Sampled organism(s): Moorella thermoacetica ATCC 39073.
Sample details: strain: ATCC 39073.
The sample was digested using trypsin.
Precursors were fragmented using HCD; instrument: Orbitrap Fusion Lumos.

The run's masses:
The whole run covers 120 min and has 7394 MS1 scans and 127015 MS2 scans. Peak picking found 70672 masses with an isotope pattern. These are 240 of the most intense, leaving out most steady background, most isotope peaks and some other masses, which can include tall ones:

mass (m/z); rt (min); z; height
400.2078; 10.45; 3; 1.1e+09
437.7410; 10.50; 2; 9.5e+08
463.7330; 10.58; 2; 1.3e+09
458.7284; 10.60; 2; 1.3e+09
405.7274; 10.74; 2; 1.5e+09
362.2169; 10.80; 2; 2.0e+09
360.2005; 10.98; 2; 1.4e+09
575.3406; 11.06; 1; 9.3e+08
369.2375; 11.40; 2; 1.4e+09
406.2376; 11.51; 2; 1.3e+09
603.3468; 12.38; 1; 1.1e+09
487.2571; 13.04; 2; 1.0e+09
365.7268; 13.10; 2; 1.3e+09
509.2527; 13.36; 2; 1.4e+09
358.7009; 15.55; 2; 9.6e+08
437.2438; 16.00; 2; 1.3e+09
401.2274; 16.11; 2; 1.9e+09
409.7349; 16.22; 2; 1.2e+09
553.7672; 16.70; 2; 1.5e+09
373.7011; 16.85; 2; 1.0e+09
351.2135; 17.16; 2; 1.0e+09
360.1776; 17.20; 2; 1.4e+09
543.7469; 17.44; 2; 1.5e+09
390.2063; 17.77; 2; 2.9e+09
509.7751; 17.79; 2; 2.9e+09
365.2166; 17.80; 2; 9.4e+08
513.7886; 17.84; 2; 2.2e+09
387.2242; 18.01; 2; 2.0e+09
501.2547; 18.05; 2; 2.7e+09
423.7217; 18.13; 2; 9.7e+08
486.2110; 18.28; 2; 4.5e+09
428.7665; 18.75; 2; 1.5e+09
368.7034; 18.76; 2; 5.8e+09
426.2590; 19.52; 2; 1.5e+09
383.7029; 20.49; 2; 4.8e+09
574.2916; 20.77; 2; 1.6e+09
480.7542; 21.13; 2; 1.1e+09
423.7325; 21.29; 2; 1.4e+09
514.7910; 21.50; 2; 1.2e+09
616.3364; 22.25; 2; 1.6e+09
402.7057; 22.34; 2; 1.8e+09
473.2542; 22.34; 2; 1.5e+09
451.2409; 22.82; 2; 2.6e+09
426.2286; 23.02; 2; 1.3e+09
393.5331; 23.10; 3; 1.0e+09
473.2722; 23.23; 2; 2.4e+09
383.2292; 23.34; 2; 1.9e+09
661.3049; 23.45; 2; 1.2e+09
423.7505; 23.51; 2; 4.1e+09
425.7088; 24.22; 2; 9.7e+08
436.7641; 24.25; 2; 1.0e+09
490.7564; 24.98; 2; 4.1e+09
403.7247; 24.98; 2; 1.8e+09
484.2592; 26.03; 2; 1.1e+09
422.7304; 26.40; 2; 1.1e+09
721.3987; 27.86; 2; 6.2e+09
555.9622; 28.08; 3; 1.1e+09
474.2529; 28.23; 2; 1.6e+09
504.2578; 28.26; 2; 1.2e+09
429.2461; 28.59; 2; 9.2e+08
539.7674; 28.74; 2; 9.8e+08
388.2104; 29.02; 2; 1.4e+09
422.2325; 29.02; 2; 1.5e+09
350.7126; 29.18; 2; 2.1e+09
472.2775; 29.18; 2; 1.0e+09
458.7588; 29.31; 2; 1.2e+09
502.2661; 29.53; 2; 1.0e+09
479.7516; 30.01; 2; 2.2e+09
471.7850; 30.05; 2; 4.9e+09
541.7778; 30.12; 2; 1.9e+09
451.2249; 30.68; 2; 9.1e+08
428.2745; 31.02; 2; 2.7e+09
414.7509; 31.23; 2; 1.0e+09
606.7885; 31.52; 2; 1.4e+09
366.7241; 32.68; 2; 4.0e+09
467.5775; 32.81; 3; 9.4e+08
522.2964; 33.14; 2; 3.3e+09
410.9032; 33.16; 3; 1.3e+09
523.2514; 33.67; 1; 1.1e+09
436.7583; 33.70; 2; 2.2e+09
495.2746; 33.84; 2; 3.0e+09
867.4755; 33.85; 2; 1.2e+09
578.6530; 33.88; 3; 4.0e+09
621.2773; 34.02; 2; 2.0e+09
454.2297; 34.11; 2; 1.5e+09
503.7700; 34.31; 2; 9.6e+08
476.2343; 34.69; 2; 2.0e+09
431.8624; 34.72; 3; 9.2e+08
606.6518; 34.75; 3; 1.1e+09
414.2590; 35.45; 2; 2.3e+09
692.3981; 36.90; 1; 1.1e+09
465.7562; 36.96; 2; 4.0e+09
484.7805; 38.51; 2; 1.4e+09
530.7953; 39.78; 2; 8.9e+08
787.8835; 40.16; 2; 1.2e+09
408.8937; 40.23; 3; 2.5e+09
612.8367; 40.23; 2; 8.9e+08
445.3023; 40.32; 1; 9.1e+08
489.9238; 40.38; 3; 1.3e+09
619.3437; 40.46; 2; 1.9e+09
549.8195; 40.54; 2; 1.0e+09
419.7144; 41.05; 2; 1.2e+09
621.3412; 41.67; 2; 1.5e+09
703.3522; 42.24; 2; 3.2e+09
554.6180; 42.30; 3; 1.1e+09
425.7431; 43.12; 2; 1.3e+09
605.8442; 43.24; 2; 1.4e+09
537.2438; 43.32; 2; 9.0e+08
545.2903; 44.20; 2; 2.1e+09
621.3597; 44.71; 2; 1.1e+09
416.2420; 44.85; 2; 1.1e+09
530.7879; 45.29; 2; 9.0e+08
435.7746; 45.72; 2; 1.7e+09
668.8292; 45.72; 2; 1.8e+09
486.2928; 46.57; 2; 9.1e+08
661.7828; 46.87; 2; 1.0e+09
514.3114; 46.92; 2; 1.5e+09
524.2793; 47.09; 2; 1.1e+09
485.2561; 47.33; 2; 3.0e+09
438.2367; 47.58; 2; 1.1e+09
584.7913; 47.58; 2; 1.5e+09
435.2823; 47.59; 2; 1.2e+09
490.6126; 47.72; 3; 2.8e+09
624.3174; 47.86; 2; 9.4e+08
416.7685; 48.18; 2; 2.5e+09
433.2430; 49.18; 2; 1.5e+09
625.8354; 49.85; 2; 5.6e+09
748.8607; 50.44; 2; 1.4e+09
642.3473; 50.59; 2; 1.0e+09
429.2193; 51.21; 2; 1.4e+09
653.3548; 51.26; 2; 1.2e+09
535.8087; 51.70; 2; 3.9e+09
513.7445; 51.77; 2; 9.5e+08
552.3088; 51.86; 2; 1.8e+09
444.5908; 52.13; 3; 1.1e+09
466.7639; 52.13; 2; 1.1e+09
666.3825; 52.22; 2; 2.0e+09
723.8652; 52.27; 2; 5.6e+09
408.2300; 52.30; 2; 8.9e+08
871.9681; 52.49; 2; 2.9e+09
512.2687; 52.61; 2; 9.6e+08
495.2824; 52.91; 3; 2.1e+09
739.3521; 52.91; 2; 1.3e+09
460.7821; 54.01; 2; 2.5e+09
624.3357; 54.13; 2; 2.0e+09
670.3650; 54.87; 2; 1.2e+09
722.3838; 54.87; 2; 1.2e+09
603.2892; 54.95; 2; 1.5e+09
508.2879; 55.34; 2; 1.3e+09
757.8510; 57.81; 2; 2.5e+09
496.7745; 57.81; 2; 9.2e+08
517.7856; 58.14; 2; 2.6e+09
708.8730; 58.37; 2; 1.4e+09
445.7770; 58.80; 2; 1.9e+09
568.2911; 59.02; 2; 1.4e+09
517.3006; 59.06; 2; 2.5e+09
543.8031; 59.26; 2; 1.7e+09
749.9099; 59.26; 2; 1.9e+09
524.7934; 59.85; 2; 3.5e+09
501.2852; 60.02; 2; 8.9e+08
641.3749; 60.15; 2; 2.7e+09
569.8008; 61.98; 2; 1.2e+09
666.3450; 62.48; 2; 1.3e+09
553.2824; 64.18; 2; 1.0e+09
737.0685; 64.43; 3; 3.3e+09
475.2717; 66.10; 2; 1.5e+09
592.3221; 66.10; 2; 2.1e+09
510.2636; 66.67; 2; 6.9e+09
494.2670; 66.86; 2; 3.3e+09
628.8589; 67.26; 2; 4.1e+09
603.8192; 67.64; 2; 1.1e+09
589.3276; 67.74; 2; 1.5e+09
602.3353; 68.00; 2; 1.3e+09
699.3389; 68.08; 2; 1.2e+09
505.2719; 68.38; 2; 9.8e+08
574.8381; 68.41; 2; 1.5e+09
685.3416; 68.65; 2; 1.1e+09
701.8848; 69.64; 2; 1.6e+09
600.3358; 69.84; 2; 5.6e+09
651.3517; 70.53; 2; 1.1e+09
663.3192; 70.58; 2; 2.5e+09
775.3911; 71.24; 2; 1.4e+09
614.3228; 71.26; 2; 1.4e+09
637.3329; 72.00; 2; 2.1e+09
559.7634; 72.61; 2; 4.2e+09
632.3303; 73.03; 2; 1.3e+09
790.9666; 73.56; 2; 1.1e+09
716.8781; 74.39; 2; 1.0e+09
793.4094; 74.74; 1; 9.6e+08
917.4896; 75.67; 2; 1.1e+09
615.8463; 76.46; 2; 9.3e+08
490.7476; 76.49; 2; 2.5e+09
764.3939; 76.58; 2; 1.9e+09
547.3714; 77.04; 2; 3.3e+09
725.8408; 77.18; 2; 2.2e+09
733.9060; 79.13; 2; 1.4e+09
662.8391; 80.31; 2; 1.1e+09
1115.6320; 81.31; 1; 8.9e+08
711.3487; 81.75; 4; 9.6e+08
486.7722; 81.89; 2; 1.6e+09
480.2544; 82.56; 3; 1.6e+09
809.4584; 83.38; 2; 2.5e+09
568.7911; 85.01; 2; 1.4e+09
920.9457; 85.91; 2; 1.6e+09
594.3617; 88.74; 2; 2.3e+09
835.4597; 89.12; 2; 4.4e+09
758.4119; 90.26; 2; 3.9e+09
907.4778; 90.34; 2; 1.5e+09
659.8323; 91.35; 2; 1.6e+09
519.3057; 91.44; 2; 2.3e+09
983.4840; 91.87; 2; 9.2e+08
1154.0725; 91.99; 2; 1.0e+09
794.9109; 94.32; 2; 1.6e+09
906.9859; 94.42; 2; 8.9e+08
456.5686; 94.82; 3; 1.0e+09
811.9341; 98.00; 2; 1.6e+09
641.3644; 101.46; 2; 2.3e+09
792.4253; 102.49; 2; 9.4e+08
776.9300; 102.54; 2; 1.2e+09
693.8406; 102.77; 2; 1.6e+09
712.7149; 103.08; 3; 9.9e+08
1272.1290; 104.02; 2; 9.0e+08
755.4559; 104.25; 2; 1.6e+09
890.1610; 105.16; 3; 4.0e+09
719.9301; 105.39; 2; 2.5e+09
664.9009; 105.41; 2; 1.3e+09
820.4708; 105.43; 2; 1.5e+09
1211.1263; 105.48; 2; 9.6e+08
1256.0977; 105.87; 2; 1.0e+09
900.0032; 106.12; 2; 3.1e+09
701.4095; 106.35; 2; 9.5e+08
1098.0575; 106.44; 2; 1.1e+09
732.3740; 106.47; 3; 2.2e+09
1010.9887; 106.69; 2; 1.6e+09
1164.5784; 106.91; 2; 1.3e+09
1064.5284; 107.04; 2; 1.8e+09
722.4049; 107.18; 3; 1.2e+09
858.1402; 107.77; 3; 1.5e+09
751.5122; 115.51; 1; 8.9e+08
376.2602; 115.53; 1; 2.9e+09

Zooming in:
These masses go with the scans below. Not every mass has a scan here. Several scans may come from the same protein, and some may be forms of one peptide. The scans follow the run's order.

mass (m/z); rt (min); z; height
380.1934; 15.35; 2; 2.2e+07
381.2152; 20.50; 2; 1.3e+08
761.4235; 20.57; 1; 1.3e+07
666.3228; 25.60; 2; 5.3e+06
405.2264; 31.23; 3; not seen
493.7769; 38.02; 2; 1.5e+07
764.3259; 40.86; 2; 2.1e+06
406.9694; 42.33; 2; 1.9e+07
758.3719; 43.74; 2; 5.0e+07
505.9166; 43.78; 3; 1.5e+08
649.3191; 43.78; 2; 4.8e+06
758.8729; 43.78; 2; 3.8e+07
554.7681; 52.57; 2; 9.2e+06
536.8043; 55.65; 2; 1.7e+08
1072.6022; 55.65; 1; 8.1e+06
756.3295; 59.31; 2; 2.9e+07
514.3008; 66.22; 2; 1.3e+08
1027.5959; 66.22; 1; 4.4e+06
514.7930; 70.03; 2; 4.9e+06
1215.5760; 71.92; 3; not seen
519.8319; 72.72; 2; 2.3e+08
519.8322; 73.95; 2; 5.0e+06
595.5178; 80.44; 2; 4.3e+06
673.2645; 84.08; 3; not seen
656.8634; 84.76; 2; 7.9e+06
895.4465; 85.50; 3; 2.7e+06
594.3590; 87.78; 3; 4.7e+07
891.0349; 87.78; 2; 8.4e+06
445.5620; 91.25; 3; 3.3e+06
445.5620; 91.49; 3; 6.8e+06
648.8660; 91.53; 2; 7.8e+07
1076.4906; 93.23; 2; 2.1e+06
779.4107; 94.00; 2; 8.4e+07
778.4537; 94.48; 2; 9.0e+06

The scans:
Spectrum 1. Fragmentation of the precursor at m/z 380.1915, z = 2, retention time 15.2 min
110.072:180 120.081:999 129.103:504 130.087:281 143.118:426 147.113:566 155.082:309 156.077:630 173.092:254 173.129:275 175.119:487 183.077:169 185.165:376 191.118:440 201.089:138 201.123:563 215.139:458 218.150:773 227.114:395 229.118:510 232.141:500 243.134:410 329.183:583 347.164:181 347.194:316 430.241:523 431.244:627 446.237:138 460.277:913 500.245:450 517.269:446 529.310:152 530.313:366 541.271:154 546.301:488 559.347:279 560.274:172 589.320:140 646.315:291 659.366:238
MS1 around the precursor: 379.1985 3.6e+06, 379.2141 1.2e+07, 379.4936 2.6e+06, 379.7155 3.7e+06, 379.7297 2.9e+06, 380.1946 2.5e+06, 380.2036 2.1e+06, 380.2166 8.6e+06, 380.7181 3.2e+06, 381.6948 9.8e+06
Assignments: immonium H at 110.07; immonium F at 120.08; y1 at 156.08; a2 at 191.12; y2 at 227.11; y6 at 541.27
Proposed peptide: FAGGTVAH 60%
Source protein: Zinc-finger protein (Moth_1192, Q2RJ83), if the peptide is right

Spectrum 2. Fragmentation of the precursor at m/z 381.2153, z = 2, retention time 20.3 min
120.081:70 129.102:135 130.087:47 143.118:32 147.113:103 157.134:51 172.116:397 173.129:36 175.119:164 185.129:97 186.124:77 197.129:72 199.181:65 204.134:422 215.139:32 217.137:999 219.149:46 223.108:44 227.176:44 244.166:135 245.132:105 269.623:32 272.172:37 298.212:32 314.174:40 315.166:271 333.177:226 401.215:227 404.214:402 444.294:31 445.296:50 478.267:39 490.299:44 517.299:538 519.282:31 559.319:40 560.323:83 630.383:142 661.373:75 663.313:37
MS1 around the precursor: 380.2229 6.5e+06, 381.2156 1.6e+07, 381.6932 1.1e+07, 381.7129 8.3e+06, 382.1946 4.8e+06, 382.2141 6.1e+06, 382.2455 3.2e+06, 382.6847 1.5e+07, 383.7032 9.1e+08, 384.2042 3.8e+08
Assignments: y1-H2O at 129.10; y1-NH3 at 130.09; y1 at 147.11; int. IA-CO at 157.13; int. IA at 185.13; y2-H2O at 186.12; int. II-CO at 199.18; y2 at 204.13; a2 at 217.14; int. II at 227.18; b2 at 245.13; int. IIA at 298.21; y3-H2O at 315.17; y3 at 333.18; y4 at 404.21; y5 at 517.30; y6 at 630.38
Proposed peptide: MIIAEGK 99%
Source protein: Zinc-finger protein (Moth_1192, Q2RJ83)

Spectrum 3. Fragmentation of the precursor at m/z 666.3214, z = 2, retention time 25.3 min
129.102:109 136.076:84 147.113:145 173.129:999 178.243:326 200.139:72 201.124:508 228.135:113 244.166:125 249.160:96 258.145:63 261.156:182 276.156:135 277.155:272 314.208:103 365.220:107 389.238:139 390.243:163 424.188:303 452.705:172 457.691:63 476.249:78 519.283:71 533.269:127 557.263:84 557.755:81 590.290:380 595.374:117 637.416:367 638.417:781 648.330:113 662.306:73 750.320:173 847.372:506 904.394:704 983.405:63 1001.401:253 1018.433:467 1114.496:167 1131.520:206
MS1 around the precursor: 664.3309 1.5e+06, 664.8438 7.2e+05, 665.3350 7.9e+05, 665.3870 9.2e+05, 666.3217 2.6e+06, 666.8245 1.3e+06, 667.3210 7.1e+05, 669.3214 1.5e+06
Assignments: y1-H2O at 129.10; y1 at 147.11; a2 at 173.13; int. LN-CO at 200.14; b2 at 201.12; int. LN at 228.14; y3 at 261.16; b3 at 314.21; y9^2 at 424.19; y10^2 at 452.71; y5 at 476.25; y6 at 533.27; y12-H2O^2 at 557.26; y12-NH3^2 at 557.76; y7 at 590.29; y8 at 750.32; y9 at 847.37; y10 at 904.39; y11 at 1018.43; y12-NH3 at 1114.50; y12 at 1131.52
Proposed peptide: SILNGPC(+57.02)GGSQGGK 99%
Source protein: Zinc-finger protein (Moth_1192, Q2RJ83)

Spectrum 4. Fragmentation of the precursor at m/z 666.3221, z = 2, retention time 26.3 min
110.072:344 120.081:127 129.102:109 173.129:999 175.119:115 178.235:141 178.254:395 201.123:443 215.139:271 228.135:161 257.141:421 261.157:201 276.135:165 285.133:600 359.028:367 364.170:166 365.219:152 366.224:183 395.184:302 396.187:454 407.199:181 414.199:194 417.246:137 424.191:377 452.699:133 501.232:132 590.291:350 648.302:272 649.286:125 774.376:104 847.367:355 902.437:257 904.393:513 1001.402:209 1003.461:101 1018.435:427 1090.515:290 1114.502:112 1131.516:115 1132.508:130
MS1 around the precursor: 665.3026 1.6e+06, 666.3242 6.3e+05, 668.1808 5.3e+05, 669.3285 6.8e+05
Same precursor as scan 3. The peaks in common include that scan's y3, y7, y9, y9^2, y10, y10^2, y11 and y12.
Assignments: y1-H2O at 129.10; a2 at 173.13; b2 at 201.12; y3 at 261.16; y9^2 at 424.19; y10^2 at 452.70; y7 at 590.29; y9 at 847.37; y10 at 904.39; y11-NH3 at 1001.40; y11 at 1018.44; y12-NH3 at 1114.50; y12 at 1131.52
Proposed peptide: SILNGPC(+57.02)GGSQGGK 90%
Source protein: Zinc-finger protein (Moth_1192, Q2RJ83)
Likely co-fragmented peptide: EISTGAQNDLER/2 at m/z 666.82, with y1 at 175.12; y3 at 417.25; y6 at 774.38; y8 at 902.44; y10 at 1090.52

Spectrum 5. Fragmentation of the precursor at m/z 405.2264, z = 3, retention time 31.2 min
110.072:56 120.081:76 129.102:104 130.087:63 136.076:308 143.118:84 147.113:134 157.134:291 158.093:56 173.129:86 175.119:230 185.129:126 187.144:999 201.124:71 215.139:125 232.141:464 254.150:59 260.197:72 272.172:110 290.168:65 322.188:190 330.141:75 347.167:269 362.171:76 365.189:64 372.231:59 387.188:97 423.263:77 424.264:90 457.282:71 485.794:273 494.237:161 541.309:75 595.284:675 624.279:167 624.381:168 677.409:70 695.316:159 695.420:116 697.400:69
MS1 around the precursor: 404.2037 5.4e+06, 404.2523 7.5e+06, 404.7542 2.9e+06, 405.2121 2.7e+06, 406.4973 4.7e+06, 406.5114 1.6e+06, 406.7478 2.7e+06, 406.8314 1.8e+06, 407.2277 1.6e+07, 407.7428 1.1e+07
Assignments: no assignments
Proposed peptide: none found

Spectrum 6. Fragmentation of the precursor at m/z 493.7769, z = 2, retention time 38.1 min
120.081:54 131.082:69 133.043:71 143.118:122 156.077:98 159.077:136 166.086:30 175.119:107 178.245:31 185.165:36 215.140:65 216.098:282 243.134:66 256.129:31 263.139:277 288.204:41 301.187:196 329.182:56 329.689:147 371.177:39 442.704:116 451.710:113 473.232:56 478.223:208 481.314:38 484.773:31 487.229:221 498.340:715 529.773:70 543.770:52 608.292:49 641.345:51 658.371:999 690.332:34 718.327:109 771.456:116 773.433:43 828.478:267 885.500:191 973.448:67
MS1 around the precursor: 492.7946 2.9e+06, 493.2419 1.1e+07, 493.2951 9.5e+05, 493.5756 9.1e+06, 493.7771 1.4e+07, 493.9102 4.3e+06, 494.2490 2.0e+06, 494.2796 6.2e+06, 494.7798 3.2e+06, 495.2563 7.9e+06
Assignments: a2 at 131.08; immonium C(cam) at 133.04; b2 at 159.08; y1 at 175.12; b3 at 216.10; y2 at 288.20; a4 at 301.19; b4 at 329.18; y5^2 at 329.69; int. IC(+57.02)P at 371.18; y4-NH3 at 481.31; precursor-H2O^2 at 484.77; y4 at 498.34; y5-NH3 at 641.35; y5 at 658.37; y6 at 771.46; y7 at 828.48; y8 at 885.50
Proposed peptide: TGGIC(+57.02)PIIR 99%
Source protein: Zinc-finger protein (Moth_1192, Q2RJ83)

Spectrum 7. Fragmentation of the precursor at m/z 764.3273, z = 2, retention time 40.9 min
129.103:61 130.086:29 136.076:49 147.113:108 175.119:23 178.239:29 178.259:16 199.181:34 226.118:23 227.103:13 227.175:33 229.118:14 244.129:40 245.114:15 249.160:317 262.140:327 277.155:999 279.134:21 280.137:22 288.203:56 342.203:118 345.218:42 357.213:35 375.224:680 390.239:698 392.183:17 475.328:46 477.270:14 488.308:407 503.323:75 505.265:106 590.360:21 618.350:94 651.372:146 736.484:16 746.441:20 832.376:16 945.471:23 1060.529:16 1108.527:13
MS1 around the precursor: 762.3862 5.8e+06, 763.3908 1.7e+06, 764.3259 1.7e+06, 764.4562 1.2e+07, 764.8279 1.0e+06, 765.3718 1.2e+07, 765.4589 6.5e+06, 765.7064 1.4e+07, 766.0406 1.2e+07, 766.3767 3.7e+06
Assignments: y1-H2O at 129.10; y1-NH3 at 130.09; immonium Y at 136.08; y1 at 147.11; y2-NH3 at 244.13; y3-NH3 at 357.21; y9-CH4SO at 1060.53
Proposed peptide: QC(+57.02)DPEYVDM(+15.99)LNK 60%
Source protein: Zinc-finger protein (Moth_1192, Q2RJ83), if the peptide is right

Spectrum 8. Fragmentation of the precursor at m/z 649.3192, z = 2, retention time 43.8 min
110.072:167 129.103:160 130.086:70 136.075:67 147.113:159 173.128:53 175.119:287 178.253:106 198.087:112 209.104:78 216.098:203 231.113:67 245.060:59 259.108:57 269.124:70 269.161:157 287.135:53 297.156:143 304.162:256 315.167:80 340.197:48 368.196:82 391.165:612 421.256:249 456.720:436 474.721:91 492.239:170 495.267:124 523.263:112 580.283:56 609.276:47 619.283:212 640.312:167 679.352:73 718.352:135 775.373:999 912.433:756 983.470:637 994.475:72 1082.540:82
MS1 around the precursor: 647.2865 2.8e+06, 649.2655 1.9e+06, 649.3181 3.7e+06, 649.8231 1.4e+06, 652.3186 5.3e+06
Assignments: immonium H at 110.07; y1 at 175.12; b3-H2O at 198.09; int. AH at 209.10; b3 at 216.10; y2-NH3 at 287.14; b4-H2O at 297.16; y2 at 304.16; b4 at 315.17; b5-H2O at 368.20; y7^2 at 456.72; y8^2 at 492.24; a6 at 495.27; b6 at 523.26; b7 at 580.28; y4 at 619.28; precursor-H2O^2 at 640.31; b8 at 679.35; y5 at 718.35; y6 at 775.37; y7 at 912.43; y8 at 983.47; b10 at 994.48; y9 at 1082.54
Proposed peptide: GGTVAHGVWEER 99%
Source protein: Zinc-finger protein (Moth_1192, Q2RJ83)

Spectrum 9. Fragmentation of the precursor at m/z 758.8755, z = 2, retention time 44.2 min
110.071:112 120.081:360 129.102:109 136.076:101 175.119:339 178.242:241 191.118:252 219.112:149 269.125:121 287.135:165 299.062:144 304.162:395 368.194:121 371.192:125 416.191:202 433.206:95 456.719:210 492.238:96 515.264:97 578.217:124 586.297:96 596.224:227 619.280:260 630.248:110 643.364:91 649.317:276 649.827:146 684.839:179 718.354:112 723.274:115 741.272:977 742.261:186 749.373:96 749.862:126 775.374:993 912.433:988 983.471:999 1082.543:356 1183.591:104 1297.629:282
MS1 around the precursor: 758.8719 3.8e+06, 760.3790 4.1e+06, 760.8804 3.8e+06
Assignments: immonium H at 110.07; immonium F at 120.08; y1 at 175.12; a2 at 191.12; b2 at 219.11; y2-NH3 at 287.14; y2 at 304.16; b8^2 at 371.19; b5-H2O at 416.19; y3 at 433.21; y7^2 at 456.72; y8^2 at 492.24; b6-H2O at 515.26; b7-H2O at 586.30; y4 at 619.28; y12^2 at 649.32; y13^2 at 684.84; y5 at 718.35; precursor-H2O^2 at 749.37; precursor-NH3^2 at 749.86; y6 at 775.37; y7 at 912.43; y8 at 983.47; y9 at 1082.54; y10 at 1183.59; y12 at 1297.63
Proposed peptide: FAGGTVAHGVWEER via the M+1 peak 99%
Source protein: Zinc-finger protein (Moth_1192, Q2RJ83)

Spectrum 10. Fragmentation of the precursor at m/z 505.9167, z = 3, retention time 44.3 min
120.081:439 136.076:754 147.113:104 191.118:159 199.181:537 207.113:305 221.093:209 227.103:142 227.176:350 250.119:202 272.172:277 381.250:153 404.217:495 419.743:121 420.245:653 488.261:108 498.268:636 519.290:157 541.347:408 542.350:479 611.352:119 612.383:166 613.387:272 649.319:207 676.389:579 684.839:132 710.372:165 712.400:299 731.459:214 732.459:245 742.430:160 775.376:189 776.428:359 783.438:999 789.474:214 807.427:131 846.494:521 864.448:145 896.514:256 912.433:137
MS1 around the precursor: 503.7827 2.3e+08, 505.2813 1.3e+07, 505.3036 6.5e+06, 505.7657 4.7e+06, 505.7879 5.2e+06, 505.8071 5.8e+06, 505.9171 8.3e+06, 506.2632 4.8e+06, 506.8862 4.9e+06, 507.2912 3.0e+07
Assignments: immonium F at 120.08; a2 at 191.12; y12^2 at 649.32; y13^2 at 684.84; y6 at 775.38; y7 at 912.43
Proposed peptide: FAGGTVAHGVWEER 90%
Source protein: Zinc-finger protein (Moth_1192, Q2RJ83)
Likely co-fragmented peptide: ILATIPEPR/2 at m/z 505.31, with b2 at 227.18; y2 at 272.17; y4 at 498.27; y5 at 611.35; y6 at 712.40; y7 at 783.44; y8 at 896.51

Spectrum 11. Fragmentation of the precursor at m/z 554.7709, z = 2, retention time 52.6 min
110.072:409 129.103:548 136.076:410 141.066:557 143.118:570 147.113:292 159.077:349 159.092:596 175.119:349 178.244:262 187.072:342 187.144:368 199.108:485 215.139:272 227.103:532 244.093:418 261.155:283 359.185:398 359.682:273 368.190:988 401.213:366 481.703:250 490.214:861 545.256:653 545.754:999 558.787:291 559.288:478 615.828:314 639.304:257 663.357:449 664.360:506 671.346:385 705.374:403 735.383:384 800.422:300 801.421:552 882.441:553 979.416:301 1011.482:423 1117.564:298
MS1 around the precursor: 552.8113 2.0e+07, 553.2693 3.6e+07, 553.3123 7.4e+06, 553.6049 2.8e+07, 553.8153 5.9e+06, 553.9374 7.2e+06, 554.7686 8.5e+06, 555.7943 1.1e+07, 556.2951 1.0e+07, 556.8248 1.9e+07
Assignments: y1-H2O at 129.10; immonium Y at 136.08; y1 at 147.11; a2 at 199.11; b2 at 227.10; y2 at 261.16; y7 at 882.44; y8 at 1011.48
Proposed peptide: PEYVDMLNK 75%
Source protein: Zinc-finger protein (Moth_1192, Q2RJ83), if the peptide is right

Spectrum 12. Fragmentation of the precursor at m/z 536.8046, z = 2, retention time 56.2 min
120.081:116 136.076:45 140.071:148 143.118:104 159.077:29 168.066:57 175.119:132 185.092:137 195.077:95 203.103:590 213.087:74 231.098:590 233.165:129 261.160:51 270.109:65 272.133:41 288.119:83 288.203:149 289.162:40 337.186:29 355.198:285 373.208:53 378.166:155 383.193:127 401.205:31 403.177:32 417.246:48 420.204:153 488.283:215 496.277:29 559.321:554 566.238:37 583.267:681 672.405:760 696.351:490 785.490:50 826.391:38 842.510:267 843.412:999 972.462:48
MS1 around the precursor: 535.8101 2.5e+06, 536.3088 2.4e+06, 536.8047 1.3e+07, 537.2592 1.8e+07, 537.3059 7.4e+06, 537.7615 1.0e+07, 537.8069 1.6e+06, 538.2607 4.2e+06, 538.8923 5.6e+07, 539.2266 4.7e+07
Assignments: int. TG at 159.08; y1 at 175.12; a2 at 203.10; b2-H2O at 213.09; b2 at 231.10; b3-H2O at 270.11; b3 at 288.12; y2 at 288.20; a4 at 373.21; b4-H2O at 383.19; b4 at 401.21; y3 at 417.25; y4 at 488.28; b5-H2O at 496.28; y5 at 559.32; y6 at 672.41; y7 at 785.49; y8 at 842.51
Proposed peptide: ETGILAAELR 99%
Source protein: Zinc-finger protein (Moth_1192, Q2RJ83)

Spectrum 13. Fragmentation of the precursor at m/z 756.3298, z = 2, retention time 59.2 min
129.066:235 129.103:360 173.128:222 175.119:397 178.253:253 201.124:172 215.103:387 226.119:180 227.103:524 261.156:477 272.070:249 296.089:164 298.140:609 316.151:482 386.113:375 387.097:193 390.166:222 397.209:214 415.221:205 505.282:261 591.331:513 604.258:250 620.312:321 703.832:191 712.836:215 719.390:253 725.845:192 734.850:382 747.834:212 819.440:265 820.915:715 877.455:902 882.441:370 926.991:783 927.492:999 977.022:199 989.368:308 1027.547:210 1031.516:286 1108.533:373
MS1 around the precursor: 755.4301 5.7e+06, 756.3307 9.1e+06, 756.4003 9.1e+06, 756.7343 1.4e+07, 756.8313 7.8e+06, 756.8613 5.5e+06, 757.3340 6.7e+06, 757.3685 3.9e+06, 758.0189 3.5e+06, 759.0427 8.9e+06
Assignments: y1-H2O at 129.10; y2 at 261.16; b2-NH3 at 272.07; b3-H2O at 386.11; b3-NH3 at 387.10; int. PEY at 390.17; y4 at 505.28; y5 at 620.31; y7 at 882.44; b8-H2O at 989.37; y9 at 1108.53
Proposed peptide: QC(+57.02)DPEYVDMLNK 90%
Source protein: Zinc-finger protein (Moth_1192, Q2RJ83)
Likely co-fragmented peptide: VDTVVISTQHRPDIDMATLR/3 at m/z 756.40, with y1 at 175.12; b2 at 215.10; b3 at 316.15; b4 at 415.22; y5 at 591.33; y7 at 819.44; y9 at 1031.52

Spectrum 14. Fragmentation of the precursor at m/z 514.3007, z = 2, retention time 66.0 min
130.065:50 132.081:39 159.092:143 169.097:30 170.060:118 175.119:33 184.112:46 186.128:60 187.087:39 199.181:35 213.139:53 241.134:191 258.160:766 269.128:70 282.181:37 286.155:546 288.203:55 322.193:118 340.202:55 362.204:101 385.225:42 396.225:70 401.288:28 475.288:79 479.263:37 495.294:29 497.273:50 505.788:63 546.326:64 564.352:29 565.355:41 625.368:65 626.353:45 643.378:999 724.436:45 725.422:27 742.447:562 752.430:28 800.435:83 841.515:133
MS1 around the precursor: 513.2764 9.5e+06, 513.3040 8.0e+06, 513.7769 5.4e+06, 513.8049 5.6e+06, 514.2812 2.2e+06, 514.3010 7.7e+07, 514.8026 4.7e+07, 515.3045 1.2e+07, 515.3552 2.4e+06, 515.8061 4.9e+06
Assignments: immonium W at 159.09; int. PA at 169.10; a2 at 258.16; int. PAL at 282.18; b2 at 286.16; y6^2 at 322.19; y3 at 362.20; b3 at 385.23; int. PALN at 396.23; y4 at 475.29; int. PALNT at 497.27; precursor-NH3^2 at 505.79; y5 at 546.33; y6-H2O at 625.37; y6-NH3 at 626.35; y6 at 643.38; y7-H2O at 724.44; y7-NH3 at 725.42; y7 at 742.45; y8 at 841.52
Proposed peptide: WVVPALNTK 99%
Source protein: Zinc-finger protein (Moth_1192, Q2RJ83)

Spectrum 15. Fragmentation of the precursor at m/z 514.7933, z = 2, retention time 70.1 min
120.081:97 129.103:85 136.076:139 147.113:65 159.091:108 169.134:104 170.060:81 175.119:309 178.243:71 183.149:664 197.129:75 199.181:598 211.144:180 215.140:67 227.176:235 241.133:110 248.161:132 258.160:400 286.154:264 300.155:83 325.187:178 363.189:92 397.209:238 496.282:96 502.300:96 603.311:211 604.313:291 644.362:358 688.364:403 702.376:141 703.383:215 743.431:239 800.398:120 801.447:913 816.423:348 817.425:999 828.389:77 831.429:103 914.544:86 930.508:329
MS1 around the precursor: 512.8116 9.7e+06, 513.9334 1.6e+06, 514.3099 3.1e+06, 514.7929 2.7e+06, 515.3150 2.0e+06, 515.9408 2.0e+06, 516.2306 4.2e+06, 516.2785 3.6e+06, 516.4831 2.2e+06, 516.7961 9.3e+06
Relative to scan 14, this peptide measures about 0.99 Da heavier. Recurring here: scan 14's b2. Moved by the same mass: that scan's y3 to 363.19, y6 to 644.36, y7 to 743.43.
Assignments: y1-H2O at 129.10; y1 at 147.11; immonium W at 159.09; y2 at 248.16; a2 at 258.16; b2 at 286.15; y3 at 363.19; y6 at 644.36; y7 at 743.43
Proposed peptide: WVVPALN(+0.98)TK 99%
Source protein: Zinc-finger protein (Moth_1192, Q2RJ83)

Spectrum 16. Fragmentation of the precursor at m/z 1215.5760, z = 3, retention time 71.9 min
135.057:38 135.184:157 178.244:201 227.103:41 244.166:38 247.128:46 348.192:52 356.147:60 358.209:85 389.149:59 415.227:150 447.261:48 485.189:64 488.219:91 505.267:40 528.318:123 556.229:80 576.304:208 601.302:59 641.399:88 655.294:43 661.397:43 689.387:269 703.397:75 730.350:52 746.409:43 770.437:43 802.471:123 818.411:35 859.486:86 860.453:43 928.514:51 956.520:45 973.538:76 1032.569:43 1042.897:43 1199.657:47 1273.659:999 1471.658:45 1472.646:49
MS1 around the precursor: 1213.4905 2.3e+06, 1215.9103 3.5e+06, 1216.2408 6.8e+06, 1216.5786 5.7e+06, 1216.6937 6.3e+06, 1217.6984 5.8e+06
Assignments: no assignments
Proposed peptide: no confident match

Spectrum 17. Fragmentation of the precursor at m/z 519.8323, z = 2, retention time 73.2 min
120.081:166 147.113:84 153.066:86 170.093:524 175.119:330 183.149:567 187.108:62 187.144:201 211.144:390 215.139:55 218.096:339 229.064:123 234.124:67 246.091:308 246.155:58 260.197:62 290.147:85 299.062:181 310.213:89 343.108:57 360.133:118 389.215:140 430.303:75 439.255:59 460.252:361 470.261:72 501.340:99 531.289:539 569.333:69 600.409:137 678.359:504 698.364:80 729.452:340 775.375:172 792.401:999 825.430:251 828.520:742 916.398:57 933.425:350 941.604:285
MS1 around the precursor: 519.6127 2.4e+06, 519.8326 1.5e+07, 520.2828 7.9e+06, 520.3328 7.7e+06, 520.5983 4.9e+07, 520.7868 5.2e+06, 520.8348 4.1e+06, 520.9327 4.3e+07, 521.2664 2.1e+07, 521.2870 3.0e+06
Assignments: y1 at 147.11; a2 at 183.15; b2 at 211.14; y2 at 260.20; b3 at 310.21; y4 at 430.30; b4 at 439.26; y5 at 501.34; y6 at 600.41; y7 at 729.45; y8 at 828.52; y9 at 941.60
Proposed peptide: PLVEVAGLIK 99%
Source protein: Zinc-finger protein (Moth_1192, Q2RJ83)

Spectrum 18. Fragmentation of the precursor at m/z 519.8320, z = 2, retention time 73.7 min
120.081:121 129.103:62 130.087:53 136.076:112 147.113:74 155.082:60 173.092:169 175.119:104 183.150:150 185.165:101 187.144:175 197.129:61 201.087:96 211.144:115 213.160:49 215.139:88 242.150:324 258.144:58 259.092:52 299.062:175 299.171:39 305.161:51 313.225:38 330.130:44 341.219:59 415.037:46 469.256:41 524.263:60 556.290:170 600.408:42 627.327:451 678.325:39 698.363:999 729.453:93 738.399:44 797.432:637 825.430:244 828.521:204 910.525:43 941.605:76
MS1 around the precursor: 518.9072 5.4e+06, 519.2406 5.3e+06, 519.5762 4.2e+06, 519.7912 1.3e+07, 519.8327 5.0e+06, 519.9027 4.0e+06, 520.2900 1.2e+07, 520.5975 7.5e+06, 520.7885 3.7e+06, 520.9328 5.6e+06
Same precursor as scan 17. The peaks in common include scan 17's b2, y1, y6, y7, y8 and y9.
Assignments: y1-H2O at 129.10; y1-NH3 at 130.09; y1 at 147.11; a2 at 183.15; b2 at 211.14; y6 at 600.41; y7 at 729.45; y8 at 828.52; y9 at 941.61
Proposed peptide: PLVEVAGLIK 90%
Source protein: Zinc-finger protein (Moth_1192, Q2RJ83)

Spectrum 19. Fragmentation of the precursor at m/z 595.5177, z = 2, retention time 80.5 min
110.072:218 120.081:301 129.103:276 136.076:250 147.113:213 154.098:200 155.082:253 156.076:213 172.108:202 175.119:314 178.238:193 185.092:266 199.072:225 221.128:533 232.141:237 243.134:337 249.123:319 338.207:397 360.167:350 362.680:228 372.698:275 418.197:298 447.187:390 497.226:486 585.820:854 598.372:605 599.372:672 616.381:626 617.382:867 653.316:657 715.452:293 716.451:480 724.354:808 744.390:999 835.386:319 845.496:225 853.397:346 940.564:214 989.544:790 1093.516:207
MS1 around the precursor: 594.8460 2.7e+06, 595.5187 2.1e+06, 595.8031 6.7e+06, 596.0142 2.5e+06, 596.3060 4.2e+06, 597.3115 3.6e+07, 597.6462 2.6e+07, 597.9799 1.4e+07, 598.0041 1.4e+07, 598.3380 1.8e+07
Assignments: no assignments
Proposed peptide: no reliable match

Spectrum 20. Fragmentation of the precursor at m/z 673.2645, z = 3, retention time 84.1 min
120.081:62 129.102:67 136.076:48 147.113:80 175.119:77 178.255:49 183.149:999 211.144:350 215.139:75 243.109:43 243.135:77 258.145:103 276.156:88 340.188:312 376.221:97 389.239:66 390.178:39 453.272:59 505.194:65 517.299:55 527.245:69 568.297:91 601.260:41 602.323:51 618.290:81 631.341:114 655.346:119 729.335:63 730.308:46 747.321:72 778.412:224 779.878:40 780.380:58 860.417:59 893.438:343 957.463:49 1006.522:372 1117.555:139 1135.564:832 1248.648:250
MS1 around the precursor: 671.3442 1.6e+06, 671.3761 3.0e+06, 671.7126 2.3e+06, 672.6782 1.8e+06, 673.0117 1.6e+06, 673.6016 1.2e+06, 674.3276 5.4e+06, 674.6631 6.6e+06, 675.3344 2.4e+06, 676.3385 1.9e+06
Assignments: no assignments
Proposed peptide: no reliable match

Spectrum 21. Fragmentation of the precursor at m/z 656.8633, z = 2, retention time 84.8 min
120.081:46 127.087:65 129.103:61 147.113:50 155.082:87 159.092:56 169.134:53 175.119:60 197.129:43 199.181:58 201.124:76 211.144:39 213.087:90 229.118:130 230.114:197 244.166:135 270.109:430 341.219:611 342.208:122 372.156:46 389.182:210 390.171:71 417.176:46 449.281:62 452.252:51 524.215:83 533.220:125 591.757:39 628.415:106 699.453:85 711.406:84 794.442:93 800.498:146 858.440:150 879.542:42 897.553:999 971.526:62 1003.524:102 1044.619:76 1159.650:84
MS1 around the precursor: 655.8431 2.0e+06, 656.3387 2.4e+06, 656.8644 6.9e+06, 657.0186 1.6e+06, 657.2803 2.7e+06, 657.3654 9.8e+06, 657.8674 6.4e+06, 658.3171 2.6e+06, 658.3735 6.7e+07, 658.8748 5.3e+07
Assignments: y1-H2O at 129.10; y1 at 147.11; a2 at 201.12; b2 at 229.12; y2 at 244.17; y3 at 341.22; int. LM(+15.99)E at 390.17; y4-NH3 at 452.25; y6 at 711.41; y7-CH4SO at 794.44; y7 at 858.44; y8 at 971.53
Proposed peptide: LDLLM(+15.99)EIQPPK 99%
Source protein: Zinc-finger protein (Moth_1192, Q2RJ83)
Likely co-fragmented peptide: GPDFPTAGLIIGR/2 at m/z 657.36, with b2 at 155.08; y1 at 175.12; b3 at 270.11; b4 at 417.18; y6 at 628.42; y7 at 699.45; y8 at 800.50; y9 at 897.55; y10 at 1044.62; y11 at 1159.65

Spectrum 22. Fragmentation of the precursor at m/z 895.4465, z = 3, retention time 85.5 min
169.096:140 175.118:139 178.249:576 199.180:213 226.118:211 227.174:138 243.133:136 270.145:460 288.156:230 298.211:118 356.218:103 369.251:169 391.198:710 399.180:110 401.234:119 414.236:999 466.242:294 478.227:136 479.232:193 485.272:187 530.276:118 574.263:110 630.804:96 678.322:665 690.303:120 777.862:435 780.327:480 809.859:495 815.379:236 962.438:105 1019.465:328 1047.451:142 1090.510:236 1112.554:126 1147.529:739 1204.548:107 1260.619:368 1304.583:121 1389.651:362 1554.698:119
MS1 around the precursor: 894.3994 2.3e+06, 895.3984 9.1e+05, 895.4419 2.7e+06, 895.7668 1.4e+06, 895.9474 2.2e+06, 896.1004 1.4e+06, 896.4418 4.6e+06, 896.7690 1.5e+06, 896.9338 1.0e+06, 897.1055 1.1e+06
Assignments: no assignments
Proposed peptide: no peptide assigned

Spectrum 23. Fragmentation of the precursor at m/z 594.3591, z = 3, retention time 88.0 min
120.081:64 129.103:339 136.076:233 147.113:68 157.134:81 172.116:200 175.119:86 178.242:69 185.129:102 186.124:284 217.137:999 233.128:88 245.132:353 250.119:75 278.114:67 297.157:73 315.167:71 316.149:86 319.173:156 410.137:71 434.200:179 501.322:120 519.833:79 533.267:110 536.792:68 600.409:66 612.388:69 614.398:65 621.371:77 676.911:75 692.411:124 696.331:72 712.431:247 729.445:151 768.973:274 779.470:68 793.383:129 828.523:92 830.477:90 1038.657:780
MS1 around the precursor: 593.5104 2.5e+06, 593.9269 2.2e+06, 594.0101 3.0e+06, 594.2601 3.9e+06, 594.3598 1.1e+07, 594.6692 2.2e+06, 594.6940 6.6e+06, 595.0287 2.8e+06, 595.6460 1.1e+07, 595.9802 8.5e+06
Relative to scan 17, this peptide measures about 742.41 Da heavier. Recurring here: scan 17's y1, y6, y7 and y8.
Assignments: y1-H2O at 129.10; y1 at 147.11; int. IA-CO at 157.13; int. IA at 185.13; int. GK at 186.12; a2 at 217.14; b2 at 245.13; int. EGK-H2O at 297.16; int. EGK at 315.17; y10^2 at 519.83; y6 at 600.41; y12^2 at 612.39; y13^2 at 676.91; y14^2 at 712.43; y7 at 729.45; y15^2 at 768.97; y8 at 828.52; y10 at 1038.66
Proposed peptide: MIIAEGKPLVEVAGLIK 99%
Source protein: Zinc-finger protein (Moth_1192, Q2RJ83)
Likely co-fragmented peptide: SHLALVAPYTDLAALAR/3 at m/z 594.67, with y1 at 175.12; y6 at 614.40; b6 at 621.37; b7 at 692.41; y8 at 830.48

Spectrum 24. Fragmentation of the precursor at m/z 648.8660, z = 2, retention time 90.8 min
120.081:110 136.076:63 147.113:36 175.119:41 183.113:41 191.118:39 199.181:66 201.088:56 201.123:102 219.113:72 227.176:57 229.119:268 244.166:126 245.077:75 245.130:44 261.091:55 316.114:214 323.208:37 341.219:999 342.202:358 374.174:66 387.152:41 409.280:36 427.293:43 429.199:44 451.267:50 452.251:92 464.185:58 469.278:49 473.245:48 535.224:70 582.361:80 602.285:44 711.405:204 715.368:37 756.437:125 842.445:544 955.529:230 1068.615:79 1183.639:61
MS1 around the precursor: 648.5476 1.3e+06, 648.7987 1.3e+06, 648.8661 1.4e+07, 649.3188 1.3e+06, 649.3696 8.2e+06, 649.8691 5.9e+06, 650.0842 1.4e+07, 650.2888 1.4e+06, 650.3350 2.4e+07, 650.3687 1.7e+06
Relative to scan 21, this peptide measures about 15.99 Da lighter. Recurring here: scan 21's b2, y1, y2, y3 and y6. Moved by the same mass: scan 21's y7 to 842.45, y8 to 955.53.
Assignments: y1 at 147.11; int. LL-CO at 199.18; a2 at 201.12; int. LL at 227.18; b2 at 229.12; y2 at 244.17; int. LM at 245.13; int. ME at 261.09; y3-H2O at 323.21; y3 at 341.22; b3 at 342.20; int. LME at 374.17; y4-H2O at 451.27; y4-NH3 at 452.25; y4 at 469.28; int. DLLM at 473.25; y5 at 582.36; y6 at 711.41; b6 at 715.37; y7 at 842.45; y8 at 955.53; y9 at 1068.62; y10 at 1183.64
Proposed peptide: LDLLMEIQPPK 99%
Source protein: Zinc-finger protein (Moth_1192, Q2RJ83)

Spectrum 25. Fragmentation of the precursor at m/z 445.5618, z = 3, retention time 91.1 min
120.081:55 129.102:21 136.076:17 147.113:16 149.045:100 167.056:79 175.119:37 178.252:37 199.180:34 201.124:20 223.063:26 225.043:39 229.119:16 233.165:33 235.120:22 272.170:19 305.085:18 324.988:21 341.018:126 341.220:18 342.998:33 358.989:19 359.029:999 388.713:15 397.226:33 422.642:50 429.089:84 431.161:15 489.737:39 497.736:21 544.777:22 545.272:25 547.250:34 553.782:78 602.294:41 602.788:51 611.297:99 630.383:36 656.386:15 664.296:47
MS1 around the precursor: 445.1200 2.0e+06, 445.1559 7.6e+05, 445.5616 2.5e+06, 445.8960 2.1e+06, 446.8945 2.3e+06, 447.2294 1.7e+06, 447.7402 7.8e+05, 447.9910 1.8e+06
Assignments: no assignments
Proposed peptide: unknown

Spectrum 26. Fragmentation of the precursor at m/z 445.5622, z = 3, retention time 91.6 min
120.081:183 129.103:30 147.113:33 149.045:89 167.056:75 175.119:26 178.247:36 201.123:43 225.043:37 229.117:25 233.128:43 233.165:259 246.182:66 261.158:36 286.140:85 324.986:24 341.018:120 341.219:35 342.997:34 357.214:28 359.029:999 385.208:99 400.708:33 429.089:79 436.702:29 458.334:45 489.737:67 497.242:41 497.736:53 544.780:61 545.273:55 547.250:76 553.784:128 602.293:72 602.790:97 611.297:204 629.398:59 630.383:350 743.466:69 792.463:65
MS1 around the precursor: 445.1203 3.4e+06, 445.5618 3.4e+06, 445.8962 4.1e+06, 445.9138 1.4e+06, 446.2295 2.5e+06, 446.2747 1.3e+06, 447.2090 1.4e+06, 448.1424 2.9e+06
Relative to scan 24, the neutral mass is about 37.95 Da heavier. Recurring here: scan 24's b2, y1 and y3.
Assignments: y1-H2O at 129.10; y1 at 147.11; a2 at 201.12; b2 at 229.12; y3 at 341.22; y8^2 at 497.24; y9-H2O^2 at 544.78; y9-NH3^2 at 545.27; y9^2 at 553.78; y10-H2O^2 at 602.29; y10-NH3^2 at 602.79; y10^2 at 611.30
Proposed peptide: LDLLMEIQPPK with a calcium ion in place of two protons (+37.947 Da) (unlocalised) 90%
Source protein: Zinc-finger protein (Moth_1192, Q2RJ83)

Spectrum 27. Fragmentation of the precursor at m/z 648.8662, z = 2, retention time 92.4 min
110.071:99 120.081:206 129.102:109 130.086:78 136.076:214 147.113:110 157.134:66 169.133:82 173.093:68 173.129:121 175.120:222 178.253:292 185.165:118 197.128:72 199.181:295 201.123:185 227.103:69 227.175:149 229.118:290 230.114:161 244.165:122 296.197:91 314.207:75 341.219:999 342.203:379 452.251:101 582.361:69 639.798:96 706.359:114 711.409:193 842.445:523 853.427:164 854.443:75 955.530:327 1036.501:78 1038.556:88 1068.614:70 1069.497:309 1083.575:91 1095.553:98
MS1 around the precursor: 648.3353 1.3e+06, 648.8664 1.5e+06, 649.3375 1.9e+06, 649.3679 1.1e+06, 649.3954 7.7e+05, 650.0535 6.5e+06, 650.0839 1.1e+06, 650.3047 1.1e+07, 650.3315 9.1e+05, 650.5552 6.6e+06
The same precursor as scan 24, but 2 min later. Recurring here: scan 24's y1, y2, y3, y5, y6, y7, y8 and y9.
Assignments: y1-H2O at 129.10; y1-NH3 at 130.09; y1 at 147.11; int. LL-CO at 199.18; a2 at 201.12; int. LL at 227.18; b2 at 229.12; y2 at 244.17; a3 at 314.21; y3 at 341.22; b3 at 342.20; y4-NH3 at 452.25; y5 at 582.36; y6 at 711.41; y7 at 842.45; y8 at 955.53; y9 at 1068.61
Proposed peptide: LDLLMEIQPPK 99%
Source protein: Zinc-finger protein (Moth_1192, Q2RJ83)

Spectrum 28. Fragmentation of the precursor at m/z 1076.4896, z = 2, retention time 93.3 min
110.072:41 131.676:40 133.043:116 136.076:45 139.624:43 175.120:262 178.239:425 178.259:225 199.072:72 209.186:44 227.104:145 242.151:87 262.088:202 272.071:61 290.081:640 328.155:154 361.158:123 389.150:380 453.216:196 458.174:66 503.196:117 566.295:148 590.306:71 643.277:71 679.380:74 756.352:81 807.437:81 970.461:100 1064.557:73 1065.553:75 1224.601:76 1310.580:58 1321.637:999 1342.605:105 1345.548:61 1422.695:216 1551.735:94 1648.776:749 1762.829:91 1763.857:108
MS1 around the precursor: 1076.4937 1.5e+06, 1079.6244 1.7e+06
Assignments: a1 at 133.04; immonium Y at 136.08; y1 at 175.12; int. PE at 227.10; int. QL at 242.15; a2 at 262.09; b2-H2O at 272.07; b2 at 290.08; a3 at 361.16; b3 at 389.15; y3 at 453.22; b4 at 503.20; y4 at 566.30; y5 at 679.38; int. PC(+57.02)AWQL at 756.35; y6 at 807.44; y8 at 1064.56; y8 isotope at 1065.55; y9 at 1224.60; y10 at 1321.64; y11 at 1422.70; y12 at 1551.74; y13 at 1648.78; y14 at 1762.83
Proposed peptide: C(+57.02)EVNPETPC(+57.02)AWQLIYDR via the M+1 peak 99%
Source protein: Zinc-finger protein (Moth_1192, Q2RJ83)

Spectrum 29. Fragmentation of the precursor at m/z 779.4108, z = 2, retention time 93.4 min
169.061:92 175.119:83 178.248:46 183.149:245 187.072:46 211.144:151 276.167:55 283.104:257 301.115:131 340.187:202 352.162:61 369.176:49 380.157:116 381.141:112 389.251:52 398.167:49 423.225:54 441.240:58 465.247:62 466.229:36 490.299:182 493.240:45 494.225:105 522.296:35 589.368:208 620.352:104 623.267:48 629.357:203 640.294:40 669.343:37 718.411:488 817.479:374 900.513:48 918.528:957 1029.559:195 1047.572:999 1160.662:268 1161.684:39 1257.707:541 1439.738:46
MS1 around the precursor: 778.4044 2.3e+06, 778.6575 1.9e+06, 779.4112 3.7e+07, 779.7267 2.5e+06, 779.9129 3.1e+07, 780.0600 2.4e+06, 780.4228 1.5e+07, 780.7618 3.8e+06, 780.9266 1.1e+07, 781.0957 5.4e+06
Assignments: b2-H2O at 169.06; y1 at 175.12; int. PL-CO at 183.15; b2 at 187.07; int. PL at 211.14; y2 at 276.17; b3-H2O at 283.10; b3 at 301.12; int. PLE at 340.19; b4-H2O at 380.16; b4-NH3 at 381.14; y3 at 389.25; b4 at 398.17; y4 at 490.30; b5-H2O at 493.24; b5-NH3 at 494.23; y5 at 589.37; y11-H2O^2 at 620.35; b6-NH3 at 623.27; y11^2 at 629.36; b6 at 640.29; int. PLETVE at 669.34; y6 at 718.41; y7 at 817.48; y8-H2O at 900.51; y8 at 918.53; y9-H2O at 1029.56; y9 at 1047.57; y10 at 1160.66; y11 at 1257.71
Proposed peptide: EGNPLETVEVTLTR 99%
Source protein: Zinc-finger protein (Moth_1192, Q2RJ83)

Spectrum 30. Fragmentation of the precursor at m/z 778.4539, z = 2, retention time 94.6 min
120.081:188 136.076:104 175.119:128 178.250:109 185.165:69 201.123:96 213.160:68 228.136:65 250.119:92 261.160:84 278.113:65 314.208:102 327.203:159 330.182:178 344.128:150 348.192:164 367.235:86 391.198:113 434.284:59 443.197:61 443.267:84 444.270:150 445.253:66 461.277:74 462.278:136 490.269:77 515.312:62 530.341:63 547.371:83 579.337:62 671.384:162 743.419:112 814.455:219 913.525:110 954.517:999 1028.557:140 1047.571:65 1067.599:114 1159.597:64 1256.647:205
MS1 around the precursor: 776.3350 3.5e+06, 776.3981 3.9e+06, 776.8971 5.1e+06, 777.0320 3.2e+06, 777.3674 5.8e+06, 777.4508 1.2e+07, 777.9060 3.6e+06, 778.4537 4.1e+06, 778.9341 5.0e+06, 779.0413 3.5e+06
Assignments: no assignments
Proposed peptide: unidentified
Seems to contain ions of: VLNYLPWPATNIR/2 at m/z 778.93, with y1 at 175.12; b2 at 213.16; b3 at 327.20; b4 at 490.27; y6 at 671.38; y8 at 954.52; y9 at 1067.60

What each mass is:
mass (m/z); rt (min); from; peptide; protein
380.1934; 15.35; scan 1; FAGGTVAH (uncertain); Zinc-finger protein (Q2RJ83), if the peptide is right
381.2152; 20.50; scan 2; MIIAEGK; Zinc-finger protein (Q2RJ83)
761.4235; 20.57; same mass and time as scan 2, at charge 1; MIIAEGK; Zinc-finger protein (Q2RJ83)
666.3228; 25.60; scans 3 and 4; SILNGPC(+57.02)GGSQGGK; Zinc-finger protein (Q2RJ83)
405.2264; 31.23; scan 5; not assigned; -
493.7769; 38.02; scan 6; TGGIC(+57.02)PIIR; Zinc-finger protein (Q2RJ83)
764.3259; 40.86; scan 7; QC(+57.02)DPEYVDM(+15.99)LNK (uncertain); Zinc-finger protein (Q2RJ83), if the peptide is right
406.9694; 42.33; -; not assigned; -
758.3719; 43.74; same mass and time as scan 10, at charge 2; FAGGTVAHGVWEER; Zinc-finger protein (Q2RJ83)
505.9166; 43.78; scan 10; FAGGTVAHGVWEER; Zinc-finger protein (Q2RJ83)
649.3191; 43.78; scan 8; GGTVAHGVWEER; Zinc-finger protein (Q2RJ83)
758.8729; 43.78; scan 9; FAGGTVAHGVWEER via the M+1 peak; Zinc-finger protein (Q2RJ83)
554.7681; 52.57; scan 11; PEYVDMLNK (uncertain); Zinc-finger protein (Q2RJ83), if the peptide is right
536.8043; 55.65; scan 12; ETGILAAELR; Zinc-finger protein (Q2RJ83)
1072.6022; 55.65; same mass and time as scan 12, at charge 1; ETGILAAELR; Zinc-finger protein (Q2RJ83)
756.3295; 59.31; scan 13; QC(+57.02)DPEYVDMLNK; Zinc-finger protein (Q2RJ83)
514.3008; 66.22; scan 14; WVVPALNTK; Zinc-finger protein (Q2RJ83)
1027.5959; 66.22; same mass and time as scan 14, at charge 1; WVVPALNTK; Zinc-finger protein (Q2RJ83)
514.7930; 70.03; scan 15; WVVPALN(+0.98)TK; Zinc-finger protein (Q2RJ83)
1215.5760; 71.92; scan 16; not assigned; -
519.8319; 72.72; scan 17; PLVEVAGLIK; Zinc-finger protein (Q2RJ83)
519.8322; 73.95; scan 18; PLVEVAGLIK; Zinc-finger protein (Q2RJ83)
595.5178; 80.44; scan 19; not assigned; -
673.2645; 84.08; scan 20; not assigned; -
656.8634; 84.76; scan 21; LDLLM(+15.99)EIQPPK; Zinc-finger protein (Q2RJ83)
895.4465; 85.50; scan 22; not assigned; -
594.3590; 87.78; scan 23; MIIAEGKPLVEVAGLIK; Zinc-finger protein (Q2RJ83)
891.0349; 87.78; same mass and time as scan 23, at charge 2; MIIAEGKPLVEVAGLIK; Zinc-finger protein (Q2RJ83)
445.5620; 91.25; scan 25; not assigned; -
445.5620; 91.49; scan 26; LDLLMEIQPPK, carrying a calcium ion in place of two protons (+37.947 Da) at an undetermined site; Zinc-finger protein (Q2RJ83)
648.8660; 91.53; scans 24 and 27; LDLLMEIQPPK; Zinc-finger protein (Q2RJ83)
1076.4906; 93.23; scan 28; C(+57.02)EVNPETPC(+57.02)AWQLIYDR via the M+1 peak; Zinc-finger protein (Q2RJ83)
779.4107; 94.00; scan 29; EGNPLETVEVTLTR; Zinc-finger protein (Q2RJ83)
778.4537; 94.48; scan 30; not assigned; -

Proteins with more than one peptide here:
- Scans 2, 3, 4, 6, 8, 9, 10, 12, 13, 14, 15, 17, 18, 21, 23, 24, 26, 27, 28 and 29: 13 peptides of Zinc-finger protein (Moth_1192, Q2RJ83). These scans cover residues 1-17, 41-50, 56-81, 109-131, 143-151, 155-185 and 192-202 of its 224 residues. Scans 1, 7 and 11 may belong here too.